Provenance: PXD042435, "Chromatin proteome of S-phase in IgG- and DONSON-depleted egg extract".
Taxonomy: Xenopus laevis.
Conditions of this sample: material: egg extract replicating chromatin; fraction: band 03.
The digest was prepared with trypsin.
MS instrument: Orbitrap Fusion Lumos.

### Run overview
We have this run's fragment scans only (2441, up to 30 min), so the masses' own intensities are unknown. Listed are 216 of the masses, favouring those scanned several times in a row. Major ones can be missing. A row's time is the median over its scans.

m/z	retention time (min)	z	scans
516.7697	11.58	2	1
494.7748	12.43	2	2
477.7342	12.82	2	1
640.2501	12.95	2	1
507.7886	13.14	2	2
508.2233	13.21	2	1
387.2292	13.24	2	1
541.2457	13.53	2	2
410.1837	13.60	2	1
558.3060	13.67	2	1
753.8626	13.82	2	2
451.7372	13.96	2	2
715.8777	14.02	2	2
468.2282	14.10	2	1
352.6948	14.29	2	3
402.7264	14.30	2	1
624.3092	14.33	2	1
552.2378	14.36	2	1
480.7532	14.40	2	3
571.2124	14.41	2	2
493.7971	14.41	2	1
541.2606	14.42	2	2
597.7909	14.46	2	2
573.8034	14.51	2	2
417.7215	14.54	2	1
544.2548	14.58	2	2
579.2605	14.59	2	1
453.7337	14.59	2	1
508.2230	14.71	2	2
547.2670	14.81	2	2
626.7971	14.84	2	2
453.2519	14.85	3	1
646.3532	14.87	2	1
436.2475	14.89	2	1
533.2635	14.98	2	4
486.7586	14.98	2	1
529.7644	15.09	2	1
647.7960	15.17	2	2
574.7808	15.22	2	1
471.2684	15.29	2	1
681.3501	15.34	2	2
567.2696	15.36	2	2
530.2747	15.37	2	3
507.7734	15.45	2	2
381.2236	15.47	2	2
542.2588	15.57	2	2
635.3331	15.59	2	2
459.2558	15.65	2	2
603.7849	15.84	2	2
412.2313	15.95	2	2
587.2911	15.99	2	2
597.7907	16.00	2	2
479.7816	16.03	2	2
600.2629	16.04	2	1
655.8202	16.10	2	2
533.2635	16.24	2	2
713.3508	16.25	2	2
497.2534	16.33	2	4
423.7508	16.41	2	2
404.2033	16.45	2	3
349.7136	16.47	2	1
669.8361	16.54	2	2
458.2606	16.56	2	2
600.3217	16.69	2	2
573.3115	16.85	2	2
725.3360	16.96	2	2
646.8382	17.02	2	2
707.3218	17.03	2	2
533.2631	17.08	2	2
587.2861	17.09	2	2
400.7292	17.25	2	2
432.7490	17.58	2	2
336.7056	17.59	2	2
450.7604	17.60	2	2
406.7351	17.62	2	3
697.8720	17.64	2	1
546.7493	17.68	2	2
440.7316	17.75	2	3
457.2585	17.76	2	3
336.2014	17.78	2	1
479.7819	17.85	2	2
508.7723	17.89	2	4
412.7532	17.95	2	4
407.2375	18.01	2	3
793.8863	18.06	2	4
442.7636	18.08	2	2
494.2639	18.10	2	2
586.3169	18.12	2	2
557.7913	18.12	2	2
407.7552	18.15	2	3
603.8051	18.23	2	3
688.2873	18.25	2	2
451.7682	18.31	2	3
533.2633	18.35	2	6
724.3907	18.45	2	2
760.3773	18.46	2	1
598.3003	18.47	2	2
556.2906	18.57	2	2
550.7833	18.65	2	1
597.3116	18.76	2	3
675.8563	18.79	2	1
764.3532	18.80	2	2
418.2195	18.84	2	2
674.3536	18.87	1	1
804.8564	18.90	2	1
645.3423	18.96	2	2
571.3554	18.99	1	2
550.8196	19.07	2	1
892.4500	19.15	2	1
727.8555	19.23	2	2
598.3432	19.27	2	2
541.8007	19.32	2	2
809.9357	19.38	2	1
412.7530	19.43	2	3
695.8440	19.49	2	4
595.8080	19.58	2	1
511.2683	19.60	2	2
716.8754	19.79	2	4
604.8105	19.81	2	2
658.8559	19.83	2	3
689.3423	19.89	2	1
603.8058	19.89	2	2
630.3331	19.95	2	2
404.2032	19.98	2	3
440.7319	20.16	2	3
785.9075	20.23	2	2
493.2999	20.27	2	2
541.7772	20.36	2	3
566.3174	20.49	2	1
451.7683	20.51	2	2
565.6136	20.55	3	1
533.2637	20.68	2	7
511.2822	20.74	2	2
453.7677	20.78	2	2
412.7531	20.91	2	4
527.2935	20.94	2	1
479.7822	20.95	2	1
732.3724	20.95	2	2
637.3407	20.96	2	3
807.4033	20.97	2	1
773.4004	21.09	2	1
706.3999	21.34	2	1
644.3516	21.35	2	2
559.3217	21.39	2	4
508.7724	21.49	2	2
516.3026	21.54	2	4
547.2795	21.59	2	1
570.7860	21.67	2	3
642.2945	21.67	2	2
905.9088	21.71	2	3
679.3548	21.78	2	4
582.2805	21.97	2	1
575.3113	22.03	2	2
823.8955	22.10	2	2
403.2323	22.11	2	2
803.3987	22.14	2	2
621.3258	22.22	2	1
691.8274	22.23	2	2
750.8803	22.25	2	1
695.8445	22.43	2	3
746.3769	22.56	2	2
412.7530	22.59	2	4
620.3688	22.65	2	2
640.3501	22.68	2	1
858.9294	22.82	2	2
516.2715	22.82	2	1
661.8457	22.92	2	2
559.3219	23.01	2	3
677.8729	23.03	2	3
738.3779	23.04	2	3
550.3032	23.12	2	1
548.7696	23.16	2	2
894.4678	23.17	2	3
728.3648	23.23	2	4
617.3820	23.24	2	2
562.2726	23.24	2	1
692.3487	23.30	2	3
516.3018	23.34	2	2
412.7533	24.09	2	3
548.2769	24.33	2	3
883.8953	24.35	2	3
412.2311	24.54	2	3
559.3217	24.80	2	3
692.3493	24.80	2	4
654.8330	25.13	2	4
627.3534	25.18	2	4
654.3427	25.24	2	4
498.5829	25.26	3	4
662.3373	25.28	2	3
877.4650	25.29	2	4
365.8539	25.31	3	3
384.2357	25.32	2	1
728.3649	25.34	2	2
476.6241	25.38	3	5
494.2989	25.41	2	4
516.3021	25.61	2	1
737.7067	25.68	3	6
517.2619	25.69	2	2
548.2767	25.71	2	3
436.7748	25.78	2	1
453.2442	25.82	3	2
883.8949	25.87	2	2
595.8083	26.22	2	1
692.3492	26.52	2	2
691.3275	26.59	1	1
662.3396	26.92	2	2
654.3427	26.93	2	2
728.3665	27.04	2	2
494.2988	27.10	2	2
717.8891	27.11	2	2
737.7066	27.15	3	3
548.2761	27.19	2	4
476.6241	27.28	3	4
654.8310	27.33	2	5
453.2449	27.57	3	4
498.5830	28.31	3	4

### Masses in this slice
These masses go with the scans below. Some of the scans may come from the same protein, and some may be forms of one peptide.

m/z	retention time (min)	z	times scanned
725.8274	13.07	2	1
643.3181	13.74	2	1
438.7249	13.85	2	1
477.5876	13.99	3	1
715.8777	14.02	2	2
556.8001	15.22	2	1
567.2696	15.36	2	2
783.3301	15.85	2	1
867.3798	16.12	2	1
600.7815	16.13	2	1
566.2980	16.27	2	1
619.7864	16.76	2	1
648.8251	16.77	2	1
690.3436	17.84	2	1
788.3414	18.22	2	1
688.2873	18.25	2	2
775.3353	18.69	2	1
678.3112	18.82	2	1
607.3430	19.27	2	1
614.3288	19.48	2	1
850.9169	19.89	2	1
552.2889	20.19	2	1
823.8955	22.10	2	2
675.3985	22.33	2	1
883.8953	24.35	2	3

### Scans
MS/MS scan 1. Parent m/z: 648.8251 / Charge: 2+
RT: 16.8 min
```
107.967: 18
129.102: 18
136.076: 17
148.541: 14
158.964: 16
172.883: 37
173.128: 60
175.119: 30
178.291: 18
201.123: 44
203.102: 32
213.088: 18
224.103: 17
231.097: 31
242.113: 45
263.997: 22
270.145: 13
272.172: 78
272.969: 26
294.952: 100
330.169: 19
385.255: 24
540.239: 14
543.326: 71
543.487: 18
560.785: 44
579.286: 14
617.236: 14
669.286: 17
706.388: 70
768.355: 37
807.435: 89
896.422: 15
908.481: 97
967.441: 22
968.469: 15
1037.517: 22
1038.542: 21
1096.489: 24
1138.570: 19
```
Leading candidate: ASTETTYSALPR
P(correct): 99%
Next best: -
From: Filamin-B isoform X1 (flnb.L, A0A8J0TYC4)
Fragment assignments:
175.12 → y1+
272.17 → y2+
385.26 → y3+
543.33 → y5+
706.39 → y6+
807.44 → y7+
908.48 → y8+
1037.52 → y9+
1138.57 → y10+
560.79 → y10-H2O++
242.11 → b3-H2O+
203.10 → internal-TT
213.09 → internal-TE-H2O
231.10 → internal-TE
136.08 → immonium Y

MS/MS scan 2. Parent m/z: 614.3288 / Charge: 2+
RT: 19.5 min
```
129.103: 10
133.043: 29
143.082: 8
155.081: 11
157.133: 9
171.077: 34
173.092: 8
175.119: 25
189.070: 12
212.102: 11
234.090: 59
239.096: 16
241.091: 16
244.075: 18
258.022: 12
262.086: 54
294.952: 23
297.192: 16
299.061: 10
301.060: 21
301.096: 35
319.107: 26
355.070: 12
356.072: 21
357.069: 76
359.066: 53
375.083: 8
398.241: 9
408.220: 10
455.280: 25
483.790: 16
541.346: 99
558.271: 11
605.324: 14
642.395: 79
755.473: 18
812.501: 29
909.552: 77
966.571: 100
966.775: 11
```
Leading candidate: C[Carbamidomethyl]TGPGLTPGLVR
P(correct): 99%
Next best: -
From: Filamin-A isoform X1 (LOC108699999, A0A8J1LP05)
Fragment assignments:
175.12 → y1+
541.35 → y5+
642.40 → y6+
755.47 → y7+
812.50 → y8+
909.55 → y9+
455.28 → y9++
966.57 → y10+
483.79 → y10++
262.09 → b2+
319.11 → b3+
398.24 → y8-NH3++
244.08 → b2-H2O+
301.10 → b3-H2O+
133.04 → a1+
234.09 → a2+
605.32 → prec-H2O++
155.08 → internal-GP
212.10 → internal-GPG

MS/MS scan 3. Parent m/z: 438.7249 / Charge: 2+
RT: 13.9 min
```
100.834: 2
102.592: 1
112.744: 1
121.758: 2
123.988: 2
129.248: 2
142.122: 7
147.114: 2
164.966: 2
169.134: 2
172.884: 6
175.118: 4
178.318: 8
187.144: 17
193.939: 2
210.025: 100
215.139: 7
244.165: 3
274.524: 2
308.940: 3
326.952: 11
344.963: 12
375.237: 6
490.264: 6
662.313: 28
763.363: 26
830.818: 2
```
Leading candidate: ITGDDSLR
P(correct): 98%
Next best: -
From: Filamin-A isoform X1 (LOC108699999, A0A8J1LP05)
Fragment assignments:
175.12 → y1+
375.24 → y3+
490.26 → y4+
662.31 → y6+
763.36 → y7+
215.14 → b2+
187.14 → a2+
244.17 → a3+

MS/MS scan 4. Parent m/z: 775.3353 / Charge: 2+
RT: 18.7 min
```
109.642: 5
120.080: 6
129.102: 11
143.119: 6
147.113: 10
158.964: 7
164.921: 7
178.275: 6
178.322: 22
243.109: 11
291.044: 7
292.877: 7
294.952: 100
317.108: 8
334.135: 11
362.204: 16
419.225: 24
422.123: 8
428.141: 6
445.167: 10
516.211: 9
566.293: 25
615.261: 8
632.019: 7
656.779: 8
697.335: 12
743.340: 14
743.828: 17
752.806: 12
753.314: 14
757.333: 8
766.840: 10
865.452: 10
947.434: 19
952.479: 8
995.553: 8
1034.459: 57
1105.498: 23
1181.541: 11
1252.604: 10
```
Leading candidate: DSNQASSYMFGGTGK
P(correct): 99%
Next best: -
From: Nuclear pore complex protein Nup214 (nup214.L, Q9PVZ2)
Fragment assignments:
147.11 → y1+
362.20 → y4+
419.23 → y5+
566.29 → y6+
697.34 → y7+
947.43 → y9+
1034.46 → y10+
1105.50 → y11+
317.11 → b3+
445.17 → b4+
129.10 → y1-H2O+
428.14 → b4-NH3+
120.08 → immonium F

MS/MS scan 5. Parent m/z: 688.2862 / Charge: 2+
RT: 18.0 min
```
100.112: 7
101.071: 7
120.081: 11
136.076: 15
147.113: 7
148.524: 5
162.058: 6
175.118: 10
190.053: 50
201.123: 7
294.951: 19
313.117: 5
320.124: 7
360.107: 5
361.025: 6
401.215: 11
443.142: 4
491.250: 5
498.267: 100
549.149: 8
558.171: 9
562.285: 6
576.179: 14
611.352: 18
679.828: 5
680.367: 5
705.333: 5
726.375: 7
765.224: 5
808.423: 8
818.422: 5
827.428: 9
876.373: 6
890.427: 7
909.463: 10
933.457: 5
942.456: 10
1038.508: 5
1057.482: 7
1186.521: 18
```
Leading candidate: [Acetyl]-M[Oxidation]EDDTDLPPER
P(correct): 99%
Next best: -
From: Nuclear pore complex protein Nup214 (nup214.L, Q9PVZ2)
Fragment assignments:
175.12 → y1+
401.22 → y3+
498.27 → y4+
611.35 → y5+
726.38 → y6+
827.43 → y7+
942.46 → y8+
1057.48 → y9+
1186.52 → y10+
190.05 → b1+
549.15 → b4+
765.22 → b6+
162.06 → a1+
360.11 → internal-EDD

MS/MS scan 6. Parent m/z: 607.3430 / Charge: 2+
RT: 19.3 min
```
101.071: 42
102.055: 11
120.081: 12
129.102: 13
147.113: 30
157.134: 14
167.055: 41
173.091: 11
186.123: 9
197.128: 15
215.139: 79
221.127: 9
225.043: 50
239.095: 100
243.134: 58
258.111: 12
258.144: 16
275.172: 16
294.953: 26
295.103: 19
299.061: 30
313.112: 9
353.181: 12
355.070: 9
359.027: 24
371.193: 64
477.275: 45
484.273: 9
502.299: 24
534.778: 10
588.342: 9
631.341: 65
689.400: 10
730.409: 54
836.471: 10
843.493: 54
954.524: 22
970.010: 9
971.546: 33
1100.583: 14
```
Leading candidate: LEQLVENLQK
P(correct): 99%
Next best: -
From: Nuclear pore complex protein Nup214 (nup214.L, Q9PVZ2)
Fragment assignments:
147.11 → y1+
275.17 → y2+
502.30 → y4+
631.34 → y5+
730.41 → y6+
843.49 → y7+
971.55 → y8+
243.13 → b2+
371.19 → b3+
484.27 → b4+
129.10 → y1-H2O+
258.14 → y2-NH3+
954.52 → y8-NH3+
477.28 → y8-H2O++
353.18 → b3-H2O+
215.14 → a2+
258.11 → internal-EQ
101.07 → immonium Q
102.06 → immonium E

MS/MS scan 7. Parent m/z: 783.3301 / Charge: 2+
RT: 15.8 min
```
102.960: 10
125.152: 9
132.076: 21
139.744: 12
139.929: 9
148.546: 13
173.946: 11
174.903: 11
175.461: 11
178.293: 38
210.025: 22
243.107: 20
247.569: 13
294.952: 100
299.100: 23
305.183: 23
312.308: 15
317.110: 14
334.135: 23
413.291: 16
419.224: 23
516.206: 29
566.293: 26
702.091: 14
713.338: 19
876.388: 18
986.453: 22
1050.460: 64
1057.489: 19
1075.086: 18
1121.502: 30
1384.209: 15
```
Against scan 4, the neutral mass is about 15.99 Da heavier. Recurring here: that scan's b3+, y5+ and y6+. Moved by the same mass: scan 4's y7+ to 713.34, y10+ to 1050.46, y11+ to 1121.50.
Leading candidate: DSNQASSYM[Oxidation]FGGTGK
P(correct): 99%
Next best: -
From: Nuclear pore complex protein Nup214 (nup214.L, Q9PVZ2)
Fragment assignments:
305.18 → y3+
419.22 → y5+
566.29 → y6+
713.34 → y7+
876.39 → y8+
1050.46 → y10+
1121.50 → y11+
317.11 → b3+
516.21 → b5+
299.10 → b3-H2O+

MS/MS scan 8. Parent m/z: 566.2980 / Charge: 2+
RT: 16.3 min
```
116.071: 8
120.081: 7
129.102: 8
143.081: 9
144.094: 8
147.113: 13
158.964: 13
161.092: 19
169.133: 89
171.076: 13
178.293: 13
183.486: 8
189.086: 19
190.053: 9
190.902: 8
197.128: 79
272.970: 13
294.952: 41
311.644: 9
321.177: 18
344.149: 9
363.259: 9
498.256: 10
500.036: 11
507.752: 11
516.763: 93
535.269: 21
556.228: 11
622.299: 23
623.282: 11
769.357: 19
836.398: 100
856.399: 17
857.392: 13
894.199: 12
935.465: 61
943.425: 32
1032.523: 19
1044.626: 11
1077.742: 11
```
Leading candidate: VPVSDVVDSSK
P(correct): 99%
Next best: -
From: a variant or close relative of Filamin-A isoform X1 (LOC108699999, A0A8J1LP05)
Fragment assignments:
147.11 → y1+
321.18 → y3+
535.27 → y5+
836.40 → y8+
935.47 → y9+
1032.52 → y10+
516.76 → y10++
197.13 → b2+
498.26 → b5+
129.10 → y1-H2O+
169.13 → a2+

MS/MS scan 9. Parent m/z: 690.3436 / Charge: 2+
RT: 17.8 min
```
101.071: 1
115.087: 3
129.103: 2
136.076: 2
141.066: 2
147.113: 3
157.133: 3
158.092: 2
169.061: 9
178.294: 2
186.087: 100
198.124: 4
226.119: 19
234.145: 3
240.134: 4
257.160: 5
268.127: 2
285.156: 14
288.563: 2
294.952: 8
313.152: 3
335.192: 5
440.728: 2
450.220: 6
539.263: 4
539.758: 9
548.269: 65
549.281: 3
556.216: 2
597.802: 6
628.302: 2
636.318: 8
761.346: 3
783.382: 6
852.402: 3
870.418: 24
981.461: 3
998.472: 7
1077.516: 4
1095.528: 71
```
Leading candidate: ANVPQSFSVDTSK
P(correct): 99%
Next best: -
From: Filamin-A isoform X1 (LOC108699999, A0A8J1LP05)
Fragment assignments:
147.11 → y1+
234.15 → y2+
335.19 → y3+
450.22 → y4+
549.28 → y5+
636.32 → y6+
783.38 → y7+
870.42 → y8+
998.47 → y9+
1095.53 → y10+
548.27 → y10++
597.80 → y11++
186.09 → b2+
285.16 → b3+
129.10 → y1-H2O+
852.40 → y8-H2O+
981.46 → y9-NH3+
1077.52 → y10-H2O+
539.26 → y10-H2O++
539.76 → y10-NH3++
169.06 → b2-NH3+
268.13 → b3-NH3+
158.09 → a2+
257.16 → a3+
198.12 → internal-PQ-CO
226.12 → internal-PQ
313.15 → internal-PQS
101.07 → immonium Q

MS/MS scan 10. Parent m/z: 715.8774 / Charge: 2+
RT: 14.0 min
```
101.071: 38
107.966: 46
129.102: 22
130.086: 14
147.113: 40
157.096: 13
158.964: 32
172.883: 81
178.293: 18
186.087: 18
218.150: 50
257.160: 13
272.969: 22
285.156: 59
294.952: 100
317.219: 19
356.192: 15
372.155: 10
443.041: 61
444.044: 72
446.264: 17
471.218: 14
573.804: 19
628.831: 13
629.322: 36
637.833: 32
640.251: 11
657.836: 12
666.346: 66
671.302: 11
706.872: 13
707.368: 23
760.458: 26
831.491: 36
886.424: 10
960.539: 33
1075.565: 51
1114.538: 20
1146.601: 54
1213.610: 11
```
Leading candidate: VGQADEASKVEVAK
P(correct): 99%
Next best: -
From: Nuclear pore complex protein Nup214 (nup214.L, Q9PVZ2)
Fragment assignments:
147.11 → y1+
218.15 → y2+
317.22 → y3+
446.26 → y4+
760.46 → y7+
831.49 → y8+
960.54 → y9+
1075.57 → y10+
1146.60 → y11+
573.80 → y11++
637.83 → y12++
666.35 → y13++
157.10 → b2+
285.16 → b3+
356.19 → b4+
471.22 → b5+
671.30 → b7+
886.42 → b9+
1114.54 → b11+
1213.61 → b12+
130.09 → y1-NH3+
628.83 → y12-H2O++
629.32 → y12-NH3++
657.84 → y13-NH3++
129.10 → a2+
257.16 → a3+
706.87 → prec-H2O++
707.37 → prec-NH3++
186.09 → internal-GQ
101.07 → immonium Q

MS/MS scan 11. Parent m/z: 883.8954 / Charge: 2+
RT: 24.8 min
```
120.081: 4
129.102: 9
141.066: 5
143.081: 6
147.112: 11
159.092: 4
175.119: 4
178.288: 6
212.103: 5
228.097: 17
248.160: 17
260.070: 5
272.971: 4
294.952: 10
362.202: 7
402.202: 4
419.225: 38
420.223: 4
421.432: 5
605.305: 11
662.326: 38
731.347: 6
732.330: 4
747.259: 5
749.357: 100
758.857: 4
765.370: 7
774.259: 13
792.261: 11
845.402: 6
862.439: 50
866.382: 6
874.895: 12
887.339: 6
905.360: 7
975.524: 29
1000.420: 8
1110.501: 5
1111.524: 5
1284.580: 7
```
Leading candidate: unassigned

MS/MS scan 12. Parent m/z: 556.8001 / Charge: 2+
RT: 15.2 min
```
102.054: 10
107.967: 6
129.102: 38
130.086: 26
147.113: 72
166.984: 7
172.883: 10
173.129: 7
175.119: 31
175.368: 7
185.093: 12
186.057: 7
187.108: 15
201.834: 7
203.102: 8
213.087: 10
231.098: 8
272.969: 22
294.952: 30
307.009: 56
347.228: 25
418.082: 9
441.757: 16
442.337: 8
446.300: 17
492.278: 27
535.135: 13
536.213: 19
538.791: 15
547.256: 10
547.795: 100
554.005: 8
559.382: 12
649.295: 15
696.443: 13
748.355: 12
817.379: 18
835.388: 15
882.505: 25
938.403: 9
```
Leading candidate: ETGEHIVSIK
P(correct): 99%
Next best: -
From: Filamin-A isoform X1 (LOC108699999, A0A8J1LP05)
Fragment assignments:
147.11 → y1+
347.23 → y3+
446.30 → y4+
559.38 → y5+
696.44 → y6+
882.51 → y8+
441.76 → y8++
492.28 → y9++
231.10 → b2+
129.10 → y1-H2O+
130.09 → y1-NH3+
213.09 → b2-H2O+
536.21 → b5-H2O+
649.30 → b6-H2O+
748.36 → b7-H2O+
835.39 → b8-H2O+
102.05 → a1+
203.10 → a2+
547.80 → prec-H2O++
187.11 → internal-VS

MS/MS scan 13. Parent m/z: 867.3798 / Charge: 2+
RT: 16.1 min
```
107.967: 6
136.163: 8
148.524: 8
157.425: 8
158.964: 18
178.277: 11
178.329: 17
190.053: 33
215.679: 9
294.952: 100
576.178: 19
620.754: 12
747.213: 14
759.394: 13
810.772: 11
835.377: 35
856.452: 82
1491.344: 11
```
Against scan 5, the neutral mass is about 358.19 Da heavier. Shared peaks include scan 5's b1+. Moved by the same mass: that scan's y3+ to 759.39 (y6+ here), y4+ to 856.45 (y7+ here).
Leading candidate: [Acetyl]-M[Oxidation]EDDTDLPPERETK
P(correct): 60%
Next best: -
From: Nuclear pore complex protein Nup214 (nup214.L, Q9PVZ2), if the peptide is right
Fragment assignments:
759.39 → y6+
856.45 → y7+
190.05 → b1+
747.21 → b6-H2O+
835.38 → prec-CH4SO++

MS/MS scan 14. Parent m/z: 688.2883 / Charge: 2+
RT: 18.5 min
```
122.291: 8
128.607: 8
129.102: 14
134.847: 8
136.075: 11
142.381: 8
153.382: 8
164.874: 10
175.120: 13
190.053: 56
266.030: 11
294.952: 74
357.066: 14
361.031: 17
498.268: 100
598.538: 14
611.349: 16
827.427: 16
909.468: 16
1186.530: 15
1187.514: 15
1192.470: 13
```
Same precursor as scan 5. Shared peaks include scan 5's b1+, y1+, y4+, y5+, y7+ and y10+.
Leading candidate: [Acetyl]-M[Oxidation]EDDTDLPPER
P(correct): 99%
Next best: -
From: Nuclear pore complex protein Nup214 (nup214.L, Q9PVZ2)
Fragment assignments:
175.12 → y1+
498.27 → y4+
611.35 → y5+
827.43 → y7+
1186.53 → y10+
190.05 → b1+

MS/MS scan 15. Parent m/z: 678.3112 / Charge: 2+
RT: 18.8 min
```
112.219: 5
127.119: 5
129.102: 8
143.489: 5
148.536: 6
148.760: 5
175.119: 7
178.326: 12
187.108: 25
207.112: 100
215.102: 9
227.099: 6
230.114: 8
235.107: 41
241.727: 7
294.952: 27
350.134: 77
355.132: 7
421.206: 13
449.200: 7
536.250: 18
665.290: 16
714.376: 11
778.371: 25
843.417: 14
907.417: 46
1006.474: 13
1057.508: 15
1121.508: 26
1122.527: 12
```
Leading candidate: SFDVELENM[Oxidation]QK
P(correct): 99%
Next best: -
From: Nuclear pore complex protein Nup214 (nup214.L, Q9PVZ2)
Fragment assignments:
536.25 → y4+
665.29 → y5+
778.37 → y6+
907.42 → y7+
1006.47 → y8+
1121.51 → y9+
235.11 → b2+
350.13 → b3+
449.20 → b4+
129.10 → y1-H2O+
714.38 → y6-CH4SO+
843.42 → y7-CH4SO+
1057.51 → y9-CH4SO+
207.11 → a2+
421.21 → a4+
187.11 → internal-DV-CO
215.10 → internal-DV

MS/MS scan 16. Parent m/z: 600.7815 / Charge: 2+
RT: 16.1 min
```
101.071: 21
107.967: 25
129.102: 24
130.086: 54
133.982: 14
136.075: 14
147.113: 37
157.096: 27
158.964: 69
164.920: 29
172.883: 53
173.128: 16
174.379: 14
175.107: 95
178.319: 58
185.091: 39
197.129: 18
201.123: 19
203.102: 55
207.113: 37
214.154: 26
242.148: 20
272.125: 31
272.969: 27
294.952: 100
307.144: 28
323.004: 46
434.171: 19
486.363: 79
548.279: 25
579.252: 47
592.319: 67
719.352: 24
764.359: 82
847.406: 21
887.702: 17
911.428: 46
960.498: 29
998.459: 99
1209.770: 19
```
Leading candidate: TTSFSEIQC[Carbamidomethyl]K
P(correct): 99%
Next best: -
From: CASP8-associated protein 2 (casp8ap2.S, A0A8J0VFB1)
Fragment assignments:
147.11 → y1+
307.14 → y2+
548.28 → y4+
764.36 → y6+
911.43 → y7+
998.46 → y8+
203.10 → b2+
129.10 → y1-H2O+
130.09 → y1-NH3+
185.09 → b2-H2O+
272.13 → b3-H2O+
175.11 → a2+
101.07 → immonium Q

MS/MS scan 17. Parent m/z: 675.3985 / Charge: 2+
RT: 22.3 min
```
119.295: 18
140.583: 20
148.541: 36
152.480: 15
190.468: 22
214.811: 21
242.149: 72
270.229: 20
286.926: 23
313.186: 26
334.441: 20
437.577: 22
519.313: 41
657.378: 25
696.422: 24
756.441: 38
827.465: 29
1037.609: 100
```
Leading candidate: AGIAPLAVQVTGPR
P(correct): 90%
Next best: -
From: Filamin-B isoform X1 (flnb.L, A0A8J0TYC4)
Fragment assignments:
657.38 → y6+
756.44 → y7+
827.47 → y8+
1037.61 → y10+
519.31 → y10++
242.15 → b3+
313.19 → b4+

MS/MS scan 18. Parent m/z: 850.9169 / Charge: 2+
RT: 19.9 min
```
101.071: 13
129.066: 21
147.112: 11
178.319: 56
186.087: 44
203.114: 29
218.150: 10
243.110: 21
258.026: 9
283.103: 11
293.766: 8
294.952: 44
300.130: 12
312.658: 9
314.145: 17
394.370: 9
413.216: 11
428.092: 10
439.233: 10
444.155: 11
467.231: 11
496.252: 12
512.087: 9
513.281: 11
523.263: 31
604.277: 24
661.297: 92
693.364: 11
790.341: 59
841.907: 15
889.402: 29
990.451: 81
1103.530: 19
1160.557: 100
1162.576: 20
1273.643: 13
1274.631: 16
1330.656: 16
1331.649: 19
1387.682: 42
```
Leading candidate: GAGQGGLGLTVEGPC[Carbamidomethyl]EAK
P(correct): 99%
Next best: -
From: Filamin-A isoform X1 (LOC108699999, A0A8J1LP05)
Fragment assignments:
147.11 → y1+
218.15 → y2+
604.28 → y5+
661.30 → y6+
790.34 → y7+
889.40 → y8+
990.45 → y9+
1103.53 → y10+
1160.56 → y11+
1273.64 → y12+
1330.66 → y13+
1387.68 → y14+
129.07 → b2+
186.09 → b3+
314.15 → b4+
523.26 → b7-H2O+
693.36 → b9-H2O+
101.07 → a2+
841.91 → prec-H2O++
243.11 → internal-GQG
300.13 → internal-GQGG
444.16 → internal-EGPC[Carbamidomethyl]
1331.65 → y13+ iso1

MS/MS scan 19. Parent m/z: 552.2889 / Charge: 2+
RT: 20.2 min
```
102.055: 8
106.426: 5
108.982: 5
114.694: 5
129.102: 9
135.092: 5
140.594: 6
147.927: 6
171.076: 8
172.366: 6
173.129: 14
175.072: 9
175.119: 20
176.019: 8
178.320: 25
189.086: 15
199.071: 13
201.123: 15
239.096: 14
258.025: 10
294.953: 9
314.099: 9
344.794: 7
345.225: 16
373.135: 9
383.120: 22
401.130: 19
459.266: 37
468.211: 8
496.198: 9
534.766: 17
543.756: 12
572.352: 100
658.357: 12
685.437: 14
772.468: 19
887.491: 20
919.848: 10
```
Leading candidate: ESDSILNGIR
P(correct): 99%
Next best: -
From: Nuclear pore complex protein Nup214 (nup214.L, Q9PVZ2)
Fragment assignments:
175.12 → y1+
345.23 → y3+
459.27 → y4+
572.35 → y5+
685.44 → y6+
772.47 → y7+
887.49 → y8+
199.07 → b2-H2O+
314.10 → b3-H2O+
401.13 → b4-H2O+
102.06 → a1+
189.09 → a2+
173.13 → internal-SI-CO
201.12 → internal-SI

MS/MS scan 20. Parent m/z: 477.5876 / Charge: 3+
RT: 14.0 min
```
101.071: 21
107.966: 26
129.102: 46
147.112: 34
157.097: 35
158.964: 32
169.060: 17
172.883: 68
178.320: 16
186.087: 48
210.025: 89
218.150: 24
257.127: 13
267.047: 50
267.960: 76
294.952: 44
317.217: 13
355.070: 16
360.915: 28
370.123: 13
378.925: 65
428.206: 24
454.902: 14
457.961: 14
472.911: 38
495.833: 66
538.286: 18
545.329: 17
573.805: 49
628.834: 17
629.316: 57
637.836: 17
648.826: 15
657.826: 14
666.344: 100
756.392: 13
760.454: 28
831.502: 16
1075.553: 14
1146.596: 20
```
Same neutral mass as scan 10, in a different charge state and at about the same time. Shared peaks include that scan's y3+, y7+, y8+, y10+, y11+, y11++, y12++ and y13++.
Leading candidate: VGQADEASKVEVAK
P(correct): 99%
Next best: -
From: Nuclear pore complex protein Nup214 (nup214.L, Q9PVZ2)
Fragment assignments:
147.11 → y1+
218.15 → y2+
317.22 → y3+
545.33 → y5+
760.45 → y7+
831.50 → y8+
1075.55 → y10+
538.29 → y10++
1146.60 → y11+
573.81 → y11++
637.84 → y12++
666.34 → y13++
157.10 → b2+
628.83 → y12-H2O++
629.32 → y12-NH3++
657.83 → y13-NH3++
129.10 → a2+
101.07 → immonium Q

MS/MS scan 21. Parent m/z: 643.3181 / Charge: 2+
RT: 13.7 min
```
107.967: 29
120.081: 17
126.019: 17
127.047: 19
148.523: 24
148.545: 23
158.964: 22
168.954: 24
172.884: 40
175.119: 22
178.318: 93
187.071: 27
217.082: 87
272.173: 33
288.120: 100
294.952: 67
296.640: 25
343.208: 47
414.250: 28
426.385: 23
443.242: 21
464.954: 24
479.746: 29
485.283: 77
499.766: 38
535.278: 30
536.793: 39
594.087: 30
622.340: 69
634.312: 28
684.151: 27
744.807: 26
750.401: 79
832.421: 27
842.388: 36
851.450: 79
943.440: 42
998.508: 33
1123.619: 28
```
Leading candidate: SEAFTQHAAAPR
P(correct): 99%
Next best: -
From: Filamin-A isoform X1 (LOC108699999, A0A8J1LP05)
Fragment assignments:
175.12 → y1+
272.17 → y2+
343.21 → y3+
414.25 → y4+
485.28 → y5+
622.34 → y6+
750.40 → y7+
851.45 → y8+
998.51 → y9+
499.77 → y9++
535.28 → y10++
217.08 → b2+
288.12 → b3+
943.44 → b9+
634.31 → prec-H2O++
120.08 → immonium F

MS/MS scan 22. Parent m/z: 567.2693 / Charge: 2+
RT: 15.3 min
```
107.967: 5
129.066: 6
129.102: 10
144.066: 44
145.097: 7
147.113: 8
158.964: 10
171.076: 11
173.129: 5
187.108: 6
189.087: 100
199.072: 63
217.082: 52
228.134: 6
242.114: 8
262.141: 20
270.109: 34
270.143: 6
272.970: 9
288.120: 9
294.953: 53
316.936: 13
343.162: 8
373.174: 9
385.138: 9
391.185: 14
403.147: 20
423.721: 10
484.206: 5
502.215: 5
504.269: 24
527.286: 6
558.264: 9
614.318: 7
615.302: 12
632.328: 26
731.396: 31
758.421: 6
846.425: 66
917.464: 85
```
Leading candidate: DTADVQLEDK
P(correct): 99%
Next best: -
From: Filamin-A isoform X1 (LOC108699999, A0A8J1LP05)
Fragment assignments:
147.11 → y1+
262.14 → y2+
391.19 → y3+
504.27 → y4+
632.33 → y5+
731.40 → y6+
846.43 → y7+
423.72 → y7++
917.46 → y8+
217.08 → b2+
288.12 → b3+
403.15 → b4+
502.22 → b5+
129.10 → y1-H2O+
373.17 → y3-H2O+
614.32 → y5-H2O+
615.30 → y5-NH3+
199.07 → b2-H2O+
270.11 → b3-H2O+
385.14 → b4-H2O+
484.21 → b5-H2O+
189.09 → a2+
558.26 → prec-H2O++
228.13 → internal-VQ
343.16 → internal-DVQ

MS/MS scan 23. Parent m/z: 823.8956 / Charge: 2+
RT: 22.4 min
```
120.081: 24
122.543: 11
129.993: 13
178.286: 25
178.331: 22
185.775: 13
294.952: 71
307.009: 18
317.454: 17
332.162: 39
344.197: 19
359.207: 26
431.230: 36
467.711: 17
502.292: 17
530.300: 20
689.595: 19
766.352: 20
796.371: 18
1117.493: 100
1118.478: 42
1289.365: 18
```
Leading candidate: SPFVVPVTEGC[Carbamidomethyl]DPSR
P(correct): 90%
Next best: -
From: Filamin-A isoform X1 (LOC108699999, A0A8J1LP05)
Fragment assignments:
359.21 → y3+
1117.49 → y10+
332.16 → b3+
431.23 → b4+
530.30 → b5+
344.20 → internal-PFV
120.08 → immonium F

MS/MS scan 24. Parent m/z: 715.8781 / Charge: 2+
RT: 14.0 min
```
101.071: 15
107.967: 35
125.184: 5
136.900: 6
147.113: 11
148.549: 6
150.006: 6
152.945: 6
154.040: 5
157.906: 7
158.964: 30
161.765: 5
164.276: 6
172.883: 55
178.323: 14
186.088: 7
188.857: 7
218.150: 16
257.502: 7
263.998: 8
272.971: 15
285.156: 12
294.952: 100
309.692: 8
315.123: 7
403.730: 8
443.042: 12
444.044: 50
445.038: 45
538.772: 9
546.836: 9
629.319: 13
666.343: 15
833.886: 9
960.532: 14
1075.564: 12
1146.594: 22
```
The same neutral mass as scan 20, at another charge and at about the same time. The peaks in common include scan 20's y1+, y2+, y10+, y11+ and y13++.
Leading candidate: VGQADEASKVEVAK
P(correct): 90%
Next best: -
From: Nuclear pore complex protein Nup214 (nup214.L, Q9PVZ2)
Fragment assignments:
147.11 → y1+
218.15 → y2+
960.53 → y9+
1075.56 → y10+
1146.59 → y11+
666.34 → y13++
285.16 → b3+
629.32 → y12-NH3++
101.07 → immonium Q

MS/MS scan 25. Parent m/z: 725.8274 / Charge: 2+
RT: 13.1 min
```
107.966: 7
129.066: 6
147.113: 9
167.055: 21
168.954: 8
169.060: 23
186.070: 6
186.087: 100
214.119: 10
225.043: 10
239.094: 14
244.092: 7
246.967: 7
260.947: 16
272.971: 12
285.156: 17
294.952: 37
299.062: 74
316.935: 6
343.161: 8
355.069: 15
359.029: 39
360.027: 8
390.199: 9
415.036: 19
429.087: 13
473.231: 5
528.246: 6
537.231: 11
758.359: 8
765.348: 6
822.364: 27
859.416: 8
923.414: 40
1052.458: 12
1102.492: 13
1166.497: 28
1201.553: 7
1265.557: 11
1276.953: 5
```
Leading candidate: GQVNETGEVM[Oxidation]NEK
P(correct): 99%
Next best: -
From: Serine/threonine-protein kinase atr (atr, Q9DE14)
Fragment assignments:
147.11 → y1+
390.20 → y3+
537.23 → y4+
765.35 → y6+
822.36 → y7+
923.41 → y8+
1052.46 → y9+
1166.50 → y10+
1265.56 → y11+
186.09 → b2+
285.16 → b3+
528.25 → b5+
473.23 → y4-CH4SO+
859.42 → y8-CH4SO+
169.06 → b2-NH3+
214.12 → internal-VN
244.09 → internal-NE
343.16 → internal-VNE

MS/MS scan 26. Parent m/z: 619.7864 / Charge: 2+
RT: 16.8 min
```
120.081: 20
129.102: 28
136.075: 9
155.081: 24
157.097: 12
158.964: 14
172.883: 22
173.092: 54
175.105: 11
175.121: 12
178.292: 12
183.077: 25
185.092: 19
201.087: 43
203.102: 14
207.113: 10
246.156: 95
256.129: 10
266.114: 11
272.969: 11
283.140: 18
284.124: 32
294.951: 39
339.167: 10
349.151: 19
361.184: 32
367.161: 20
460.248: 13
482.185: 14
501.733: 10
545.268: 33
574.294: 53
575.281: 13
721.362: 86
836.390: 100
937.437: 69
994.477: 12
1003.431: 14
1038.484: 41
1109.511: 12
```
Leading candidate: EATTDFNVDAR
P(correct): 99%
Next best: -
From: a variant or close relative of Filamin-A isoform X1 (LOC108699999, A0A8J1LP05)
Fragment assignments:
175.12 → y1+
246.16 → y2+
361.18 → y3+
460.25 → y4+
574.29 → y5+
721.36 → y6+
836.39 → y7+
937.44 → y8+
1038.48 → y9+
201.09 → b2+
183.08 → b2-H2O+
284.12 → b3-H2O+
173.09 → a2+
185.09 → internal-TT-H2O
203.10 → internal-TT
120.08 → immonium F

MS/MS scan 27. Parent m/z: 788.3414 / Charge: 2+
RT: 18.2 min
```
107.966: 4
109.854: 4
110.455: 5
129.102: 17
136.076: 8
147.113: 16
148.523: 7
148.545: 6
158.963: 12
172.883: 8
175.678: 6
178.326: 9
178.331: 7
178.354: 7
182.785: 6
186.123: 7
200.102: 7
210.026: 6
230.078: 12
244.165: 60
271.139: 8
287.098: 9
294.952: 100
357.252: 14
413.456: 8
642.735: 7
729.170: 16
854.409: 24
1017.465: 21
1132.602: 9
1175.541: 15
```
Leading candidate: DNGNGTYSC[Carbamidomethyl]SYLPK
P(correct): 99%
Next best: -
From: Filamin-A isoform X1 (LOC108699999, A0A8J1LP05)
Fragment assignments:
147.11 → y1+
244.17 → y2+
357.25 → y3+
854.41 → y7+
1017.47 → y8+
1175.54 → y10+
230.08 → b2+
287.10 → b3+
129.10 → y1-H2O+
136.08 → immonium Y

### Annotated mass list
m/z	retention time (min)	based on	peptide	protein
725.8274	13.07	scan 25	GQVNETGEVM[Oxidation]NEK	atr
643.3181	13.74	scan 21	SEAFTQHAAAPR	Filamin-A isoform X1 (A0A8J1LP05)
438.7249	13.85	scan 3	ITGDDSLR	Filamin-A isoform X1 (A0A8J1LP05)
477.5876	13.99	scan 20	VGQADEASKVEVAK	nup214.L
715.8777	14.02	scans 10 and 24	VGQADEASKVEVAK	nup214.L
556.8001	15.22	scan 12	ETGEHIVSIK	Filamin-A isoform X1 (A0A8J1LP05)
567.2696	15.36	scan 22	DTADVQLEDK	Filamin-A isoform X1 (A0A8J1LP05)
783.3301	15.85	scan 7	DSNQASSYM[Oxidation]FGGTGK	nup214.L
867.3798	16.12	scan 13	[Acetyl]-M[Oxidation]EDDTDLPPERETK (uncertain)	nup214.L, if the peptide is right
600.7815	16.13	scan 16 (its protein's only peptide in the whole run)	TTSFSEIQC[Carbamidomethyl]K	casp8ap2.S (rests on one peptide)
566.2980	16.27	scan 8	VPVSDVVDSSK	a variant or close relative of Filamin-A isoform X1 (A0A8J1LP05)
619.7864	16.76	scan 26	EATTDFNVDAR	a variant or close relative of Filamin-A isoform X1 (A0A8J1LP05)
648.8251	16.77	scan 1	ASTETTYSALPR	flnb.L
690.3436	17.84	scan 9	ANVPQSFSVDTSK	Filamin-A isoform X1 (A0A8J1LP05)
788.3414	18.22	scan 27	DNGNGTYSC[Carbamidomethyl]SYLPK	Filamin-A isoform X1 (A0A8J1LP05)
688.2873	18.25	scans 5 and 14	[Acetyl]-M[Oxidation]EDDTDLPPER	nup214.L
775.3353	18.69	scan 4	DSNQASSYMFGGTGK	nup214.L
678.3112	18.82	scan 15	SFDVELENM[Oxidation]QK	nup214.L
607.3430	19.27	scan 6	LEQLVENLQK	nup214.L
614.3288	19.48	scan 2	C[Carbamidomethyl]TGPGLTPGLVR	Filamin-A isoform X1 (A0A8J1LP05)
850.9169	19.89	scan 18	GAGQGGLGLTVEGPC[Carbamidomethyl]EAK	Filamin-A isoform X1 (A0A8J1LP05)
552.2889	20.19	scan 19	ESDSILNGIR	nup214.L
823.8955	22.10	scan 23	SPFVVPVTEGC[Carbamidomethyl]DPSR	Filamin-A isoform X1 (A0A8J1LP05)
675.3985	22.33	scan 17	AGIAPLAVQVTGPR	flnb.L
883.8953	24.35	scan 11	not assigned	-

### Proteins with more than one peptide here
- Scans 1 and 17: 2 peptides of Filamin-B isoform X1 (flnb.L, A0A8J0TYC4). These scans cover residues 1451-1464 and 2527-2538 of its 2633 residues.
- Scans 2, 3, 8, 9, 12, 18, 21, 22, 23, 26 and 27: 11 peptides of Filamin-A isoform X1 (LOC108699999, A0A8J1LP05) or of its close relatives.
- Scans 4, 5, 6, 7, 10, 14, 15, 19, 20 and 24: 6 peptides of Nuclear pore complex protein Nup214 (nup214.L, Q9PVZ2). These scans cover residues 1-11, 702-711, 879-888, 907-917, 1258-1272 and 1348-1361 of its 2037 residues. Scan 13 may belong here too.